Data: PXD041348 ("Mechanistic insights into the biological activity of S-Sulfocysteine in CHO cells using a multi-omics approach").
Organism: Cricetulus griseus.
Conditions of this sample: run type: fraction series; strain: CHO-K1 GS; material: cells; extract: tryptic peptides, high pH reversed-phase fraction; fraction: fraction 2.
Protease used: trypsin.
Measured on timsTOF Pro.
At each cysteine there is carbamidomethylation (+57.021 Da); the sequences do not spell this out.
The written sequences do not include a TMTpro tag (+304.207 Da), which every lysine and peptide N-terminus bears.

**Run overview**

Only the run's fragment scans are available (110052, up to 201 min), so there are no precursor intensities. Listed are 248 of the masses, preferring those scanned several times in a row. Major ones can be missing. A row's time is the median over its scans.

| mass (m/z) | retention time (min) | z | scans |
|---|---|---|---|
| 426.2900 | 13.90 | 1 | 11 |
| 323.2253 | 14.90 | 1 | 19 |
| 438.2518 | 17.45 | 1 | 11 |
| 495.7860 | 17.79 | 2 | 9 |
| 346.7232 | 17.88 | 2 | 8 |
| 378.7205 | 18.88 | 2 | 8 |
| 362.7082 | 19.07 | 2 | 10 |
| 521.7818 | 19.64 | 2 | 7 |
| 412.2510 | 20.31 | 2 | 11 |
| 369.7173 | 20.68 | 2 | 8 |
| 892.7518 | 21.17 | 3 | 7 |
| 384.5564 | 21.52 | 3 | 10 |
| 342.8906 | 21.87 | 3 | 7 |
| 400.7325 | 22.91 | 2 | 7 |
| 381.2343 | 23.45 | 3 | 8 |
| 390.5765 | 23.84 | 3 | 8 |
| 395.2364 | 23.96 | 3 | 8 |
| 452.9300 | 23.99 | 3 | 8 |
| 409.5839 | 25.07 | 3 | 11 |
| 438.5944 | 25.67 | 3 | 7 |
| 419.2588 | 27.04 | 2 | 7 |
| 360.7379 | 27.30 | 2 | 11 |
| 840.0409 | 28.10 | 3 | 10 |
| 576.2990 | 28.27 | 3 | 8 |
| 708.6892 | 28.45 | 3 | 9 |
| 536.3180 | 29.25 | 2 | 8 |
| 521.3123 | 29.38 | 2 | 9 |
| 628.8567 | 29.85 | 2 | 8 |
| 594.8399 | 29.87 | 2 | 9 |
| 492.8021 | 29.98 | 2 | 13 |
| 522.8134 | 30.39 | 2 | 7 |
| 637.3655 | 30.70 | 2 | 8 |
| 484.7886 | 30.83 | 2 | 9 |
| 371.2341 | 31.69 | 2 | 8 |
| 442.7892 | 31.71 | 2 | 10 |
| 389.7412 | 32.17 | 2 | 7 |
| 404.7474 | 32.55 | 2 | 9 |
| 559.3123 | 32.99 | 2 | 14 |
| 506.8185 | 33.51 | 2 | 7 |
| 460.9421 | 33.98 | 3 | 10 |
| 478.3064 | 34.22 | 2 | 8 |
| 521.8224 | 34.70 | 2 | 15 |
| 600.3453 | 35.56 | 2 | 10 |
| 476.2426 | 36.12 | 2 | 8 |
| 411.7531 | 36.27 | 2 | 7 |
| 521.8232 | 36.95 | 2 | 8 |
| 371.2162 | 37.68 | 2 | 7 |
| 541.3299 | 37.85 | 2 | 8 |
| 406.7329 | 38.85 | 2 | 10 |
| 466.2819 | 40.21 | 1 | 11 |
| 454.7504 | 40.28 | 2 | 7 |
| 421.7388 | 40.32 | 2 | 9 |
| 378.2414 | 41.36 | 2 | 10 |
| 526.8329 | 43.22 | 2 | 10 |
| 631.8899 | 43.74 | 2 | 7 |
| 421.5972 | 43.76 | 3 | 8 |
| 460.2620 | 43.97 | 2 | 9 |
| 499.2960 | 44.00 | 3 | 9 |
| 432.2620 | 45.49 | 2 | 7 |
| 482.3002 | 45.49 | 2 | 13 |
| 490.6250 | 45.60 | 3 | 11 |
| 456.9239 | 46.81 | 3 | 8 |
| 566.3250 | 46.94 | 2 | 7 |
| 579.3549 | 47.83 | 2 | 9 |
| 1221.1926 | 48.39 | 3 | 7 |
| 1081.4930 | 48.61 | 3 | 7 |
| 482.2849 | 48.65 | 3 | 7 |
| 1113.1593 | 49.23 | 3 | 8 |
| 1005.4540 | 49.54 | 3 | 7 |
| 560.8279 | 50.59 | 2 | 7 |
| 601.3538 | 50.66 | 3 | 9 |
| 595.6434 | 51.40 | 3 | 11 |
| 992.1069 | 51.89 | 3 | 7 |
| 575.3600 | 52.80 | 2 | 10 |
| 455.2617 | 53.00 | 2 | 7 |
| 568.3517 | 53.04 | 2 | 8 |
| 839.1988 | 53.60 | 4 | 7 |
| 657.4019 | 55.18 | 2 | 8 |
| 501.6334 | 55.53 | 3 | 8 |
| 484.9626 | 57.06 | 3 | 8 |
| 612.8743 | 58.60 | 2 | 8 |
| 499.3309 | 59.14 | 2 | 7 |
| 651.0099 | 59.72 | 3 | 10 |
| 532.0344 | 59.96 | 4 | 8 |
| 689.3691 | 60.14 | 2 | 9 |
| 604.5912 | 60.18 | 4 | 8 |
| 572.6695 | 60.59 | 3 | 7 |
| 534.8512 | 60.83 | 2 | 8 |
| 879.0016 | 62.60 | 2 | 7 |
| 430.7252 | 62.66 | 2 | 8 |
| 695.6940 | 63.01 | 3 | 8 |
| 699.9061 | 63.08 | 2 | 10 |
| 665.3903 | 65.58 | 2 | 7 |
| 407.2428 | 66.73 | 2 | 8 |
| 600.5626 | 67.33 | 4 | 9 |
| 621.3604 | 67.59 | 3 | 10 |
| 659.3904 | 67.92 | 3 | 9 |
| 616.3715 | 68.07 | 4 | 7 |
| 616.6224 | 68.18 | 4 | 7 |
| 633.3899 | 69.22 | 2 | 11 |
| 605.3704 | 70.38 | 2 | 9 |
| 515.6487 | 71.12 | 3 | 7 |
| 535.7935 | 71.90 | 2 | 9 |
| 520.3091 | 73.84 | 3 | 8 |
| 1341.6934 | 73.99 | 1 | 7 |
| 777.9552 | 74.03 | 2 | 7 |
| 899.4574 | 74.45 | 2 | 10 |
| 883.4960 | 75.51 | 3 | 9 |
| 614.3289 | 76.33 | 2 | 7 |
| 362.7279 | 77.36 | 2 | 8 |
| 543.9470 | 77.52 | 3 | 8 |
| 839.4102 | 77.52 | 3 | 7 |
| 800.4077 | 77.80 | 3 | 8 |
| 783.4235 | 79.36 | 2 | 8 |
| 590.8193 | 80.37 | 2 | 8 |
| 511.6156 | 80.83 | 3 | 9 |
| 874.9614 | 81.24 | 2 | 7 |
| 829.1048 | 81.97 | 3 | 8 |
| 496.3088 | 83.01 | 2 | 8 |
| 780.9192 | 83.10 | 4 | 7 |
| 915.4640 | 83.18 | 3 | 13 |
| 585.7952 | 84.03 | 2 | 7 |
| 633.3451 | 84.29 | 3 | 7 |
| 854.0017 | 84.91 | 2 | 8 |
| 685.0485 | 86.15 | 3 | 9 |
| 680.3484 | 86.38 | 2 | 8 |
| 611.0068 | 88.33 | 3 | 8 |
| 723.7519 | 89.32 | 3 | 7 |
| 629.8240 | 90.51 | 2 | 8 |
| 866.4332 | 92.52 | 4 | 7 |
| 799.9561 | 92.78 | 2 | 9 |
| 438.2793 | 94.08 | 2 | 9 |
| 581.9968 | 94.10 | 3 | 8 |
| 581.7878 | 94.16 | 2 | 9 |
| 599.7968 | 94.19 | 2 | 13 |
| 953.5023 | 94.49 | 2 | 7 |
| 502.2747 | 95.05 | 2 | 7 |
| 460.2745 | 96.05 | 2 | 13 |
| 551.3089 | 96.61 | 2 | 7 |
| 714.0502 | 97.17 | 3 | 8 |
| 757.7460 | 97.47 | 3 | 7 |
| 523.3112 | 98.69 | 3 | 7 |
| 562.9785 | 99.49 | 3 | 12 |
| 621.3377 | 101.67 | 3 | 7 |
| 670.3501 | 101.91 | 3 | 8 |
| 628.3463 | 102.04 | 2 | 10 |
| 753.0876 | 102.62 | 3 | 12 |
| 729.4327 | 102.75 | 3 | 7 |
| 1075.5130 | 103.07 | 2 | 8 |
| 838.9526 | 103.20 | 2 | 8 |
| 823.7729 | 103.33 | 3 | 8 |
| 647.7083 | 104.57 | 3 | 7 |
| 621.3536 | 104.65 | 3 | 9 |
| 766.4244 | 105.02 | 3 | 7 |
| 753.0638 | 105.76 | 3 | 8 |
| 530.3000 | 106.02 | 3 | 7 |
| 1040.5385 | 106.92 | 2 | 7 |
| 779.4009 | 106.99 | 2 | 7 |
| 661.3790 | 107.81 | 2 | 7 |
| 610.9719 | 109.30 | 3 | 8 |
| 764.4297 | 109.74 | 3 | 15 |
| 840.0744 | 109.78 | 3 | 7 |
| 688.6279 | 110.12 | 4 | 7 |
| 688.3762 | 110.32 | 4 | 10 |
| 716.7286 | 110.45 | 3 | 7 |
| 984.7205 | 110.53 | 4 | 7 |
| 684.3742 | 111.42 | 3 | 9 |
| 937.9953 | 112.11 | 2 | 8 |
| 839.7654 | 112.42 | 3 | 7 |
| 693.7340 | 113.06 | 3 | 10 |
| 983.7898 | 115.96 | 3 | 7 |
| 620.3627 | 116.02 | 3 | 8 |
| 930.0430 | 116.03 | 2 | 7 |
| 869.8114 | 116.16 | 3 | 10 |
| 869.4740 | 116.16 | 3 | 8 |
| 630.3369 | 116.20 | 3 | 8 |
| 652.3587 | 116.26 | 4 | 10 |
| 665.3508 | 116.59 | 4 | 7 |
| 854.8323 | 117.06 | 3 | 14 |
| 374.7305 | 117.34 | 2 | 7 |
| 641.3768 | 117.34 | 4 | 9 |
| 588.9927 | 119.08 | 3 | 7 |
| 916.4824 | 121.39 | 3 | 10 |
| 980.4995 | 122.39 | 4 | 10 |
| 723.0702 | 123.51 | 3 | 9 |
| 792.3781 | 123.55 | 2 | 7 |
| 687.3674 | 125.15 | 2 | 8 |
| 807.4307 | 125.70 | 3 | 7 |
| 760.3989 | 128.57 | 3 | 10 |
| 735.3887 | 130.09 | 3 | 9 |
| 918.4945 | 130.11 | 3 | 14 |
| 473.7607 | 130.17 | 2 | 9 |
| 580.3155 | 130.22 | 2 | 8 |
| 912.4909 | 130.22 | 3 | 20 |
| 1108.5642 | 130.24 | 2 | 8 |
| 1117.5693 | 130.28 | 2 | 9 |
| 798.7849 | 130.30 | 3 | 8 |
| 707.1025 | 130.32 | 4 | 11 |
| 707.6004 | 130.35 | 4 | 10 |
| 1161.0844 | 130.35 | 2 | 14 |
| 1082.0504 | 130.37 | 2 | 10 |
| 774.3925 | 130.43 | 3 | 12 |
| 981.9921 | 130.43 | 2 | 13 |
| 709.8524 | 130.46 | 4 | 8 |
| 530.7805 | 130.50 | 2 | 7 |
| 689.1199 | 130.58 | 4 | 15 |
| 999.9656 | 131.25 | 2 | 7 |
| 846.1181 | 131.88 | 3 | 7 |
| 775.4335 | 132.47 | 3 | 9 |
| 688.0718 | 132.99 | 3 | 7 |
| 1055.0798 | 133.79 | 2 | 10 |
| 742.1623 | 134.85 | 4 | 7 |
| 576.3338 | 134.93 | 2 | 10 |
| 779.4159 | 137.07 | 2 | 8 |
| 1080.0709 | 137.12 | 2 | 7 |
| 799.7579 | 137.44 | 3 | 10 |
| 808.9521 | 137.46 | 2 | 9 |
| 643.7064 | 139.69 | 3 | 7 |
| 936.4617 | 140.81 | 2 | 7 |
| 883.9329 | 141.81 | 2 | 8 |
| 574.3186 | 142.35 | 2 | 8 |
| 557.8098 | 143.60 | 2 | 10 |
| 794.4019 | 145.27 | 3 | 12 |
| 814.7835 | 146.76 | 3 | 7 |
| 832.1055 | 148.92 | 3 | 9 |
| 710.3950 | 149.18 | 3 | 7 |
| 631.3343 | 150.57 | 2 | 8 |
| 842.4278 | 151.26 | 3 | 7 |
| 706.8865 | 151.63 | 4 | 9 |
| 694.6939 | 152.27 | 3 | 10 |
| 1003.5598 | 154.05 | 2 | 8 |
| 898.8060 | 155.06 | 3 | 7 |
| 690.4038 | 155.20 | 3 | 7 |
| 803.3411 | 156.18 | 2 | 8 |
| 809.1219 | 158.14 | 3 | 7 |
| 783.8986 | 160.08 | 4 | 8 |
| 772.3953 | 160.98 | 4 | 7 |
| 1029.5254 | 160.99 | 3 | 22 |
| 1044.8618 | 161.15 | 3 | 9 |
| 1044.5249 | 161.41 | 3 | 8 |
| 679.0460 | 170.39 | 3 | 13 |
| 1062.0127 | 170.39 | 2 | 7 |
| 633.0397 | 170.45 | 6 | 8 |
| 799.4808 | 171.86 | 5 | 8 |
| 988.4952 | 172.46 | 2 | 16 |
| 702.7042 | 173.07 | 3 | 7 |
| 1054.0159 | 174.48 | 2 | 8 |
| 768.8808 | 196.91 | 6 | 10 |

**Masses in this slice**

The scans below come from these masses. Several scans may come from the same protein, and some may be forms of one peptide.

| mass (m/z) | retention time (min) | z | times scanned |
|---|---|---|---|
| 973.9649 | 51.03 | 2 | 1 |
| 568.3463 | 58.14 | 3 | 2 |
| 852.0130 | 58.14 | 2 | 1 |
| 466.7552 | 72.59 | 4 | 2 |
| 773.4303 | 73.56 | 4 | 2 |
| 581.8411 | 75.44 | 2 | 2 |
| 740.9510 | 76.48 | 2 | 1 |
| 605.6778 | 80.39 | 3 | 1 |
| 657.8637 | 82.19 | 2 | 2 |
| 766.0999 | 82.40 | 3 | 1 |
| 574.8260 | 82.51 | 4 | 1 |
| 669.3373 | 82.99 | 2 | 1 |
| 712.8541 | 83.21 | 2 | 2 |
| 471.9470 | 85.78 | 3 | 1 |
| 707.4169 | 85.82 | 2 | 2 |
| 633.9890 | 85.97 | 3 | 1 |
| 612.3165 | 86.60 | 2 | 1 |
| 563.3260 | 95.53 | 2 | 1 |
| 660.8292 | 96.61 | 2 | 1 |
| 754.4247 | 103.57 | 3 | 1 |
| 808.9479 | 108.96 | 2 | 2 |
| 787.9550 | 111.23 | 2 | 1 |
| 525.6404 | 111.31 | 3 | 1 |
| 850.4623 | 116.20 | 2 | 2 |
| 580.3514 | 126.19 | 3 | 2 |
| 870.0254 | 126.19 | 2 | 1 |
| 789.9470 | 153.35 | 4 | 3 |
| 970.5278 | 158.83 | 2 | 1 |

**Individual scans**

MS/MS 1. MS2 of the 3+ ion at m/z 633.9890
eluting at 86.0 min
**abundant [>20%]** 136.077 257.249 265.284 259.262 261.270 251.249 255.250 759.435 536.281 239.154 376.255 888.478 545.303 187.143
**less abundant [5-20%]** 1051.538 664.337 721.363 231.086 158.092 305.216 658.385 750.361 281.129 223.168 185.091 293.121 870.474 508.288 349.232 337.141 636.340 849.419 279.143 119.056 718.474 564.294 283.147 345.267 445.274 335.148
Assignments: immonium Y 136.077, y1-NH3 158.092, intact tag 305.216, b1 376.255, a2 508.288, b2 536.281, y4 545.303, a3 636.340, y5 658.385, b3 664.337, b4 721.363, y6 759.435, b5 849.419, y7-H2O 870.474, y7 888.478, y8 1051.538
Possible sequences:
1. ACQGQYETIEQLR: very high

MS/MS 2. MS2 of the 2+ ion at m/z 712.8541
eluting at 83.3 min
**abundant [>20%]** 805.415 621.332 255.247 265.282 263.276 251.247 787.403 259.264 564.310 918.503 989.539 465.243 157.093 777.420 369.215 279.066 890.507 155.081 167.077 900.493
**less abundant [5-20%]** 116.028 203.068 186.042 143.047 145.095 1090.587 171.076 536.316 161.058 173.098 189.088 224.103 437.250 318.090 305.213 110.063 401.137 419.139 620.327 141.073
Assignments: int GP 155.081, y2-NH3 203.068, intact tag 305.213, y3-NH3 318.090, y4-NH3 419.139, a1 437.250, b1 465.243, a2 536.316, b2 564.310, b3 621.332, a5 777.420, b5-H2O 787.403, b5 805.415, a6 890.507, b6-H2O 900.493, b6 918.503, b7 989.539, b8 1090.587
Possible sequences:
1. CVGPSLATDNS: very high

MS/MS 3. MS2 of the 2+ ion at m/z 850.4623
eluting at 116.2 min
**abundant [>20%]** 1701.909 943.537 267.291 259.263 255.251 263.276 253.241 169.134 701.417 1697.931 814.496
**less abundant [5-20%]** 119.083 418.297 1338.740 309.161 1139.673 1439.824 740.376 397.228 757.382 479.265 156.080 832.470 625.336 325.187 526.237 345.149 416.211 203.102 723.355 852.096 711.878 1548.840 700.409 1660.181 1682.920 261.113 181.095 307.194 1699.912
Assignments: int PVQ 325.187, b1 418.297, b4 701.417, y7 757.382, b5 814.496, b6 943.537, b8 1139.673, b10 1338.740, b11 1439.824, parent 1699.912
Possible sequences:
1. LPGELEPVQATQN: very high

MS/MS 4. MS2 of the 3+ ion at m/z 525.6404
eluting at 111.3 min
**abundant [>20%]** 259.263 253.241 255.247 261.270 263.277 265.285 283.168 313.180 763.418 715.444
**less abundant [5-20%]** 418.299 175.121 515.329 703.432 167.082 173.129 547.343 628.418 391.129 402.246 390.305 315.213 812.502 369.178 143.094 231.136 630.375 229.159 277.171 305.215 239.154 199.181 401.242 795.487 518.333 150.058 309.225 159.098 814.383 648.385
Assignments: y1 175.121, intact tag 305.215, a1 390.305, y3 402.246, b1 418.299, y4 515.329, b2 547.343, y5 628.418, b3-H2O 630.375, b3 648.385, y6 715.444, b4 763.418, y7-NH3 795.487, y7 812.502
Possible sequences:
1. LETDPSIIINR: very high

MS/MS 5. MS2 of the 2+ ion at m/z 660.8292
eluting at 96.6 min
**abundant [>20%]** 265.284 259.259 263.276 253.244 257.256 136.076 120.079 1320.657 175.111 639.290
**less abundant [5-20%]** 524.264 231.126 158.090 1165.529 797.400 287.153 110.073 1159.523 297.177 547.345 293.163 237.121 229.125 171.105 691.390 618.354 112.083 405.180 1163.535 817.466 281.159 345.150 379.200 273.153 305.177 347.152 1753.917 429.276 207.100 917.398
Assignments: immonium F 120.079, immonium Y 136.076, y1-NH3 158.090, y4 524.264, y5 639.290, b4 797.400, y7 917.398, parent 1320.657
Possible sequences:
1. VYDDMAFR: high

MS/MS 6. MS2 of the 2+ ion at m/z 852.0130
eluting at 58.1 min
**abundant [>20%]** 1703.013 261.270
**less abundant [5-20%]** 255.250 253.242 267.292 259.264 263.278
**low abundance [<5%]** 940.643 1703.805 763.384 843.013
Assignments: b4 763.384, parent-H2O^2 843.013, y3 940.643, parent 1703.013
Possible sequences:
1. VDEDGKK: low

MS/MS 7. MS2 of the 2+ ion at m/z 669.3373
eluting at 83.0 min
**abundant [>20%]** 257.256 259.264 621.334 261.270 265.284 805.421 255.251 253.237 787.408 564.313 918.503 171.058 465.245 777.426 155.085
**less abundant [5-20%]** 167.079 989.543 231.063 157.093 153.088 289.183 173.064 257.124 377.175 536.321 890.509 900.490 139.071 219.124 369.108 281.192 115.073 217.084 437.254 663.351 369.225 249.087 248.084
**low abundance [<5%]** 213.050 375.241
Compared with scan 2, this peptide measures about 87.03 Da lighter. Shared peaks include that scan's b1, b2, b3, b5, b6 and b7.
Assignments: y2-NH3 231.063, a1 437.254, b1 465.245, a2 536.321, b2 564.313, b3 621.334, a5 777.426, b5-H2O 787.408, b5 805.421, a6 890.509, b6-H2O 900.490, b6 918.503, b7 989.543
Possible sequences:
1. CVGPSLATDN: very high

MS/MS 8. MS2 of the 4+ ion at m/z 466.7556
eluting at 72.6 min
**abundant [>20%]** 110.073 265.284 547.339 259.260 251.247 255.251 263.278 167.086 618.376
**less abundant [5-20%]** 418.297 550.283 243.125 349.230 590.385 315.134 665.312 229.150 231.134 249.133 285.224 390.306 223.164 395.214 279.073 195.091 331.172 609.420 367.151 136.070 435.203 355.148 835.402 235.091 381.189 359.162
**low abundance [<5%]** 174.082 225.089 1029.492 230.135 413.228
Assignments: immonium H 110.073, y6-NH3^2 381.189, a1 390.306, y3-H2O 395.214, y3 413.228, b1 418.297, b2 547.339, y4 550.283, a3 590.385, b3 618.376, y5 665.312
Possible sequences:
1. LEAIPNSGLDHTHR: very high

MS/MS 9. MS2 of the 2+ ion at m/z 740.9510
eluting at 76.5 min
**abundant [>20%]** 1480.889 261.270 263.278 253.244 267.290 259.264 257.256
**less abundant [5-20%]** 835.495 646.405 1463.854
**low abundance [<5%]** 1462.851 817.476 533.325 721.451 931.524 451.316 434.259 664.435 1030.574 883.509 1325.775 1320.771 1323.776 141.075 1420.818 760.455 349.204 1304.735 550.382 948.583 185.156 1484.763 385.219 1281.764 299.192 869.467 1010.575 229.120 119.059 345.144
Assignments: b1 434.259, y1 451.316, b2 533.325, y2 550.382, b3 646.405, y3 664.435, y4 721.451, b4 760.455, b5 817.476, y5 835.495, b6 931.524, y6 948.583, b7 1030.574, parent 1480.889
Possible sequences:
1. EVINGNVK: high

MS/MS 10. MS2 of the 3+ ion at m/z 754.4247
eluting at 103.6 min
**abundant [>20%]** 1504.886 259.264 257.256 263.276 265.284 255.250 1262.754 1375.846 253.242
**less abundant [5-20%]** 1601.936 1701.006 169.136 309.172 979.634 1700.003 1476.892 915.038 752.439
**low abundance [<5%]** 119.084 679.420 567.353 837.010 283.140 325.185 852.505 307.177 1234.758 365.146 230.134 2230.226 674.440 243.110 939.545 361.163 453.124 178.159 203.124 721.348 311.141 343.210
Relative to scan 3, this peptide measures about 561.34 Da heavier. Moved by the same mass: that scan's b1 to 979.634 (b3 here), b4 to 1262.754 (b6 here), b5 to 1375.846 (b7 here), b6 to 1504.886 (b8 here), b8 to 1701.006 (b10 here).
Assignments: y2-H2O 243.110, int PVQ 325.185, b5^2 567.353, b7-H2O^2 679.420, b11^2 915.038, b3 979.634, a6 1234.758, b6 1262.754, b7 1375.846, a8 1476.892, b8 1504.886, b9 1601.936, b10 1701.006
Possible sequences:
1. EKLPGELEPVQATQN: very high

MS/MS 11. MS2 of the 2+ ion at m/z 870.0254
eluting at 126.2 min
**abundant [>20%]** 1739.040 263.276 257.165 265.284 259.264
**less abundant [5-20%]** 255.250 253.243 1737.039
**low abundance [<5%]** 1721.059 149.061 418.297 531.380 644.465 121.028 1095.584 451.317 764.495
Assignments: b1 418.297, y1 451.317, b2 531.380, b3 644.465, y7 1095.584, parent 1739.040
Possible sequences:
1. LLLSEDEIAK: high

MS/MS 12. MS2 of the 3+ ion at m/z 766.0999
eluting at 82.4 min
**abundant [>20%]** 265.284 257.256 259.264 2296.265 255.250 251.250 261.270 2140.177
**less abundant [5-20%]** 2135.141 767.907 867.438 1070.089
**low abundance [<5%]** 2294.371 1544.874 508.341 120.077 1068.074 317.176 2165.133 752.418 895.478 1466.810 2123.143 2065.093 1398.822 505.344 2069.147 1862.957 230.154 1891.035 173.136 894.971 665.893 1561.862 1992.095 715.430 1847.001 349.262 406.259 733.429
Assignments: b1 406.259, y2 508.341, b6^2 665.893, b7^2 715.430, y4 752.418, y5 867.438, b10^2 894.971, b10^2 isotope 895.478, y7 1398.822, b8 1544.874, y8 1561.862, y11 1891.035
Possible sequences:
1. TVTEYKVDEDGK: high

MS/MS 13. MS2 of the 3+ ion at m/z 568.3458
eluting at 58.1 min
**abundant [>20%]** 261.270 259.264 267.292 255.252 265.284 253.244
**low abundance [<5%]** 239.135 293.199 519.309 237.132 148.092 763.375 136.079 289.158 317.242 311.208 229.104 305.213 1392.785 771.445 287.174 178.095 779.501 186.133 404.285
Assignments: intact tag 305.213, b1 404.285, b2 519.309, b4 763.375
Possible sequences:
1. VDEDGKK: high

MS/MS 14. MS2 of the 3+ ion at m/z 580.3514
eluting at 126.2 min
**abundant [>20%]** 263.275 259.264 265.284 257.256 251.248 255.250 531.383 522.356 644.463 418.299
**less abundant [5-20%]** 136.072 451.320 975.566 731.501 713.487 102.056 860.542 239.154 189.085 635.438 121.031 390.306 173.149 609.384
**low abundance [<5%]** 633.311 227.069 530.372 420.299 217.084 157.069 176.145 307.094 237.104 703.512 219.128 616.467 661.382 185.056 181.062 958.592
The same neutral mass as scan 11, in a different charge state and at about the same time. The peaks in common include that scan's b1, b2, b3 and y1.
Assignments: immonium E 102.056, a1 390.306, b1 418.299, y1 451.320, y2 522.356, b2 531.383, a3 616.467, y3 635.438, b3 644.463, y9^2 661.382, b4-H2O 713.487, b4 731.501, b5 860.542, b6 975.566
Possible sequences:
1. LLLSEDEIAK: very high

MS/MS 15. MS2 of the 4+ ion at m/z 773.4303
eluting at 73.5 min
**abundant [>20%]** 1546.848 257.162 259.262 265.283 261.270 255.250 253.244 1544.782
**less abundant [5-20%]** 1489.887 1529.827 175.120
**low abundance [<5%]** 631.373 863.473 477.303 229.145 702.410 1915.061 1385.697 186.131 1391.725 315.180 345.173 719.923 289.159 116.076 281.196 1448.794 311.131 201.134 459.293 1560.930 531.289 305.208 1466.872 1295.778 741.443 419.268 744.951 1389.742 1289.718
Assignments: b2-H2O 459.293, b2 477.303, b4 631.373, b5 702.410, y5 863.473, y6 1295.778, y8 1489.887, y9 1560.930, y12 1915.061
Possible sequences:
1. ATPGASTASQPQEAPPKPAEDK: high

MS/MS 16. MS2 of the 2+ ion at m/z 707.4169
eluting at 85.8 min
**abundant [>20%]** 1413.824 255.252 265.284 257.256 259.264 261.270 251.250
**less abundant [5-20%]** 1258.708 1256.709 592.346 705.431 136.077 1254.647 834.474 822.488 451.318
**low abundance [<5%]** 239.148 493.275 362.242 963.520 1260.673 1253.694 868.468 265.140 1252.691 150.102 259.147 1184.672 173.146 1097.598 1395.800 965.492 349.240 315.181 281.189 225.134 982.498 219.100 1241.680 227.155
Assignments: b1 362.242, y1 451.318, b2 493.275, b3 592.346, b4 705.431, y4 822.488, b5 834.474, b6 963.520, parent 1413.824
Possible sequences:
1. GMVIEEK: high

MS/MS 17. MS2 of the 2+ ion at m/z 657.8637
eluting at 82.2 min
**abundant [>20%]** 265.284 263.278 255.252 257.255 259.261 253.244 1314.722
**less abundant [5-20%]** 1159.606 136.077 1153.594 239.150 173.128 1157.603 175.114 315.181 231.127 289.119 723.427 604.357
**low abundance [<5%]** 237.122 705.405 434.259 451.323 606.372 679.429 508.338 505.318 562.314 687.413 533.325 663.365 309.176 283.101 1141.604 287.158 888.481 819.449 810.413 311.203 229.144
Assignments: immonium Y 136.077, b3 606.372, y6 810.413, parent 1314.722
Possible sequences:
1. SITYEELR: high

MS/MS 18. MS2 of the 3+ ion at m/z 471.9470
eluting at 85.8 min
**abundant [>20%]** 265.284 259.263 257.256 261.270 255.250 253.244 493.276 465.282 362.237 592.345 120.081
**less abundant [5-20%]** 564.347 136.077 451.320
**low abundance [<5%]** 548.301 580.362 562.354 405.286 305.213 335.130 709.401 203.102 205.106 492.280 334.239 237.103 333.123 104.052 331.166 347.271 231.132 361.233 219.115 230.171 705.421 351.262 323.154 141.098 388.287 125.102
The same neutral mass as scan 16, in a different charge state and at about the same time. The peaks in common include that scan's b1, b2, b3 and y1.
Assignments: immonium M 104.052, intact tag 305.213, a1 334.239, b1 362.237, y1 451.320, a2 465.282, b2 493.276, y2-H2O 562.354, a3 564.347, y2 580.362, b3 592.345, y3 709.401
Possible sequences:
1. GMVIEEK: very high

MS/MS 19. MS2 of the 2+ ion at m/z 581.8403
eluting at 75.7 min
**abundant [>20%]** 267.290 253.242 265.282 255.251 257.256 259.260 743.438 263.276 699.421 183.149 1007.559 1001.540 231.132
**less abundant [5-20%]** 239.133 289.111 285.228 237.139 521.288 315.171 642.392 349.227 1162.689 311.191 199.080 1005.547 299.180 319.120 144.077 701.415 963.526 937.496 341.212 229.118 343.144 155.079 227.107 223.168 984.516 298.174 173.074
Assignments: b2 521.288, y6 642.392, y7 743.438
Possible sequences:
1. DTPLSGIR: high

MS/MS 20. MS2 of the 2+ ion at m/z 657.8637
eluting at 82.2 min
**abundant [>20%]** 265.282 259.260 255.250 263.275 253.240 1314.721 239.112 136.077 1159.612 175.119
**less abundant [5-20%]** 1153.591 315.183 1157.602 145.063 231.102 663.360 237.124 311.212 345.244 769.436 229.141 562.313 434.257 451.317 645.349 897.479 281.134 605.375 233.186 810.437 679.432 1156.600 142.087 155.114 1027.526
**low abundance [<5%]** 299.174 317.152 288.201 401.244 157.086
Assignments: immonium Y 136.077, y1 175.119, y2 288.201, b4 769.436, b6 1027.526, parent 1314.721
Possible sequences:
1. SITYEELR: high

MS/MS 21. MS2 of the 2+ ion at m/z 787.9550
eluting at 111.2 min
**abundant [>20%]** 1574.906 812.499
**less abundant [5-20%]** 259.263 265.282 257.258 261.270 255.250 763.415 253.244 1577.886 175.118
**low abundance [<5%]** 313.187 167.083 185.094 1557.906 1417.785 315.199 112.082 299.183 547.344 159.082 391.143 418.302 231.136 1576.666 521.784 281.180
The same neutral mass as scan 4, in a different charge state and at about the same time. Shared peaks include that scan's b1, b2, b4, y1 and y7.
Assignments: y1 175.118, b1 418.302, b2 547.344, b4 763.415, y7 812.499, parent 1574.906
Possible sequences:
1. LETDPSIIINR: high

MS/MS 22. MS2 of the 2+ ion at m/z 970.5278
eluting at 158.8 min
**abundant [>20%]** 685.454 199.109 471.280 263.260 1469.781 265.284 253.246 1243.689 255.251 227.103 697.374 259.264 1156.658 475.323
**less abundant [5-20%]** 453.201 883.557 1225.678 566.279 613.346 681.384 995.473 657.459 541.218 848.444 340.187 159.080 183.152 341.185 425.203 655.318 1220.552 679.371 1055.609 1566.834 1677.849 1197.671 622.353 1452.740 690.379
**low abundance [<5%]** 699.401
Assignments: int PT 199.109, int PE 227.103, int PEL 340.187, int PEPE 453.201, y4 471.280, b2 475.323, int PEPEL 566.279, a4 657.459, y6-H2O 679.371, b4 685.454, y6 697.374, b6 883.557, b8 1055.609, b9 1156.658, b10-H2O 1225.678, b10 1243.689, b12 1469.781, b13 1566.834, b14-H2O 1677.849
Possible sequences:
1. GIPLPTGDTSPEPELL: very high

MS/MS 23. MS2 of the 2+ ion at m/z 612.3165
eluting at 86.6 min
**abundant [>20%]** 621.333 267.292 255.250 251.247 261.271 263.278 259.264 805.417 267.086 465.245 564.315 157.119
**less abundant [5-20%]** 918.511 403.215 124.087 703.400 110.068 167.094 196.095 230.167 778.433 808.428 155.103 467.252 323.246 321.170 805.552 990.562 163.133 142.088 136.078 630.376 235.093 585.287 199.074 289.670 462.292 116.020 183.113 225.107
Relative to scan 7, this peptide measures about 114.04 Da lighter. The peaks in common include scan 7's b1, b2, b3, b5 and b6.
Assignments: y2 235.093, b1 465.245, b2 564.315, y6-H2O 585.287, b3 621.333, b5 805.417, b6 918.511
Possible sequences:
1. CVGPSLATD: very high

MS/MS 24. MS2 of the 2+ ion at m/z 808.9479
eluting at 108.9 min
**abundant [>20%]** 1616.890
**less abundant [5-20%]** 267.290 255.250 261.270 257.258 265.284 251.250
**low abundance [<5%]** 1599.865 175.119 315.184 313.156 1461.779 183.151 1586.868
Assignments: y1 175.119, parent 1616.890
Possible sequences:
1. NLENSPLGEALR: low

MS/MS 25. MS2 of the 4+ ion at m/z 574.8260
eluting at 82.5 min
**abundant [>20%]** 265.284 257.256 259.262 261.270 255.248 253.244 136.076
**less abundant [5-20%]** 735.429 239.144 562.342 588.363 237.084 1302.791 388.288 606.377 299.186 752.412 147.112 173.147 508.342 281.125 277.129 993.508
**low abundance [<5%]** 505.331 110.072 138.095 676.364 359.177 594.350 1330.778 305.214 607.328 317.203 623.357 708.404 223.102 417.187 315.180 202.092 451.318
Assignments: immonium Y 136.076, intact tag 305.214, y1 451.318, b2 505.331, y2 508.342, b3-H2O 588.363, b3 606.377, y3 623.357, b4 735.429, y4 752.412, a6 1302.791, b6 1330.778
Possible sequences:
1. TVTEYKVDEDGK: high

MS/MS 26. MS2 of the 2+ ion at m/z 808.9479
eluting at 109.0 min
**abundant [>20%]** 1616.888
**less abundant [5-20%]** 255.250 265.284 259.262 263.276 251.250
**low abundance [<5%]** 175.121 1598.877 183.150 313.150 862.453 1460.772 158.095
Assignments: y1-NH3 158.095, y1 175.121, b5 862.453, parent 1616.888
Possible sequences:
1. NLENSPLGEALR: low

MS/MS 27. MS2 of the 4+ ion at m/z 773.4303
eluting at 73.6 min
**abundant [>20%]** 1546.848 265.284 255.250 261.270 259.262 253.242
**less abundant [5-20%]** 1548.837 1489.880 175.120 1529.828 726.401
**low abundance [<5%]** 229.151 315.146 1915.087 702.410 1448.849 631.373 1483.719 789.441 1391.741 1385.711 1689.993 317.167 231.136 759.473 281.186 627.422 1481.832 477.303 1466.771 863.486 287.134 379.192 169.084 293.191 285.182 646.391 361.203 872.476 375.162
The same precursor as scan 15 and at about the same time. The peaks in common include scan 15's b2, b4, b5, y5, y8 and y12.
Assignments: b2 477.303, b4 631.373, b5 702.410, b6 789.441, y5 863.486, b7-H2O 872.476, y8 1489.880, y10 1689.993, y12 1915.087
Possible sequences:
1. ATPGASTASQPQEAPPKPAEDK: high

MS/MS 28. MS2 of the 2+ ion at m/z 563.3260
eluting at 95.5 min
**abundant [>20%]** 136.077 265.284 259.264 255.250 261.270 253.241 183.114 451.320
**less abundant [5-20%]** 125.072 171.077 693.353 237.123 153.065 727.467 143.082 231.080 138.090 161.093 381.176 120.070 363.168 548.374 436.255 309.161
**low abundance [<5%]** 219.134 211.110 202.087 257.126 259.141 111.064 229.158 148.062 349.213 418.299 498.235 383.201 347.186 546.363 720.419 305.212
Assignments: nothing assigned
Possible sequences: no confident match

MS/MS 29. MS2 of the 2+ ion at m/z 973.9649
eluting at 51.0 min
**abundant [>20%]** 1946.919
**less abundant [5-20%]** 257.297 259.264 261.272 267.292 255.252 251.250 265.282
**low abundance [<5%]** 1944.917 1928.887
Assignments: parent 1946.919
Possible sequences:
1. GVCYSESQSSASQPR: low

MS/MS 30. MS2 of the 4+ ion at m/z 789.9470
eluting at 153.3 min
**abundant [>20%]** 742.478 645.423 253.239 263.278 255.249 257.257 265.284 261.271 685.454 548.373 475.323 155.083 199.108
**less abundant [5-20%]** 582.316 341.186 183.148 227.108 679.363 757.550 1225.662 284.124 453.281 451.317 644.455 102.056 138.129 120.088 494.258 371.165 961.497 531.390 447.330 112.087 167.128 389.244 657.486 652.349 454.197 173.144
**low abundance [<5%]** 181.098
Assignments: immonium E 102.056, int PGE 284.124, a2 447.330, y1 451.317, b2 475.323, int PGEPL 494.258, y2 548.373, y3 645.423, int PEPELL 679.363, b4 685.454, y4 742.478, b10-H2O 1225.662
Possible sequences:
1. GIPLPTGDTSPEPELLPGEPLPPPK: high

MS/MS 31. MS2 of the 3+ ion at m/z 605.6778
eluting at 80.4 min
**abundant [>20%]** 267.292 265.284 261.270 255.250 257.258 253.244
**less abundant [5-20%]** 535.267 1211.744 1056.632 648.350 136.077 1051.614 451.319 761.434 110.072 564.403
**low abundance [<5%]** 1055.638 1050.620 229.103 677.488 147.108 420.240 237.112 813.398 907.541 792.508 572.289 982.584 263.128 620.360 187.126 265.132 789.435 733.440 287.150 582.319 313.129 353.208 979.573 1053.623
Assignments: immonium H 110.072, immonium Y 136.077, y1 451.319, b4 813.398
Possible sequences:
1. ESYEVTLTHK: low

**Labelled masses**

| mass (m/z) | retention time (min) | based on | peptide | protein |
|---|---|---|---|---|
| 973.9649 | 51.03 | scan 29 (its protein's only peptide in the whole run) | GVCYSESQSSASQPR (uncertain) | Chloride channel protein (A0A061II75), if the peptide is right (rests on one peptide) |
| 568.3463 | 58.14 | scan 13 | VDEDGKK | Eif3g |
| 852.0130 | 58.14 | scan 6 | VDEDGKK (uncertain) | Eif3g, if the peptide is right |
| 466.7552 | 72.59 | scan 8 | LEAIPNSGLDHTHR | Slc44a1 |
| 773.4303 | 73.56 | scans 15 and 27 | ATPGASTASQPQEAPPKPAEDK | Clptm1 |
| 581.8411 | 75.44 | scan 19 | DTPLSGIR | Tmx1 |
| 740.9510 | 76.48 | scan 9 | EVINGNVK | Eif3g |
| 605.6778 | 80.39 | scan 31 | ESYEVTLTHK (uncertain) | Ociad1, if the peptide is right |
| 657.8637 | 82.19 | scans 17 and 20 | SITYEELR | Ociad1 |
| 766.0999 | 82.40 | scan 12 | TVTEYKVDEDGK | Eif3g |
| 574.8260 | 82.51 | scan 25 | TVTEYKVDEDGK | Eif3g |
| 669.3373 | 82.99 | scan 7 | CVGPSLATDN | Tmx1 |
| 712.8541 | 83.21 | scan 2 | CVGPSLATDNS | Tmx1 |
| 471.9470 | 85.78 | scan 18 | GMVIEEK | Ppcs |
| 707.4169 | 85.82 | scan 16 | GMVIEEK | Ppcs |
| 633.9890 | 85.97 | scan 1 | ACQGQYETIEQLR | TBC1 domain family, member 10a (A0A3L7INU7) |
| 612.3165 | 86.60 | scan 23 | CVGPSLATD | Tmx1 |
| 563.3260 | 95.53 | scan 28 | unassigned | - |
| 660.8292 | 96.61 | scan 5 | VYDDMAFR | Clptm1 |
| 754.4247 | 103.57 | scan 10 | EKLPGELEPVQATQN | Eif3g |
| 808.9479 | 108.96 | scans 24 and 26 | NLENSPLGEALR (uncertain) | Ociad1, if the peptide is right |
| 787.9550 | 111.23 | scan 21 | LETDPSIIINR | Ppcs |
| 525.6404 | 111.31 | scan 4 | LETDPSIIINR | Ppcs |
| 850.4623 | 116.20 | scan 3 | LPGELEPVQATQN | Eif3g |
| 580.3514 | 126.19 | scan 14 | LLLSEDEIAK | Ppcs |
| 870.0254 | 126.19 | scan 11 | LLLSEDEIAK | Ppcs |
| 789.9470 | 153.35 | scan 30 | GIPLPTGDTSPEPELLPGEPLPPPK | Eif3g |
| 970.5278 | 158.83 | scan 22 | GIPLPTGDTSPEPELL | Eif3g |

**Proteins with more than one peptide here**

- Scans 2, 7, 19 and 23: 4 peptides of Thioredoxin-related transmembrane protein 1 (Tmx1, G3ILB1). These scans cover residues 258-265 and 268-278 of its 278 residues.
- Scans 3, 9, 10, 12, 13, 22, 25 and 30: 7 peptides of Eukaryotic translation initiation factor 3 subunit G (Eif3g, G3H6E1). These scans cover residues 33-78 and 194-208 of its 320 residues. Scan 6 may belong here too.
- Scans 4, 11, 14, 16, 18 and 21: 3 peptides of Phosphopantothenate--cysteine ligase (Ppcs, G3IEX5). These scans cover residues 232-242 and 278-294 of its 311 residues.
- Scans 5, 15 and 27: 2 peptides of Cleft lip and palate associated transmembrane protein 1 (Clptm1, A0A8C2LUQ0). These scans cover residues 470-477 and 640-661 of its 664 residues.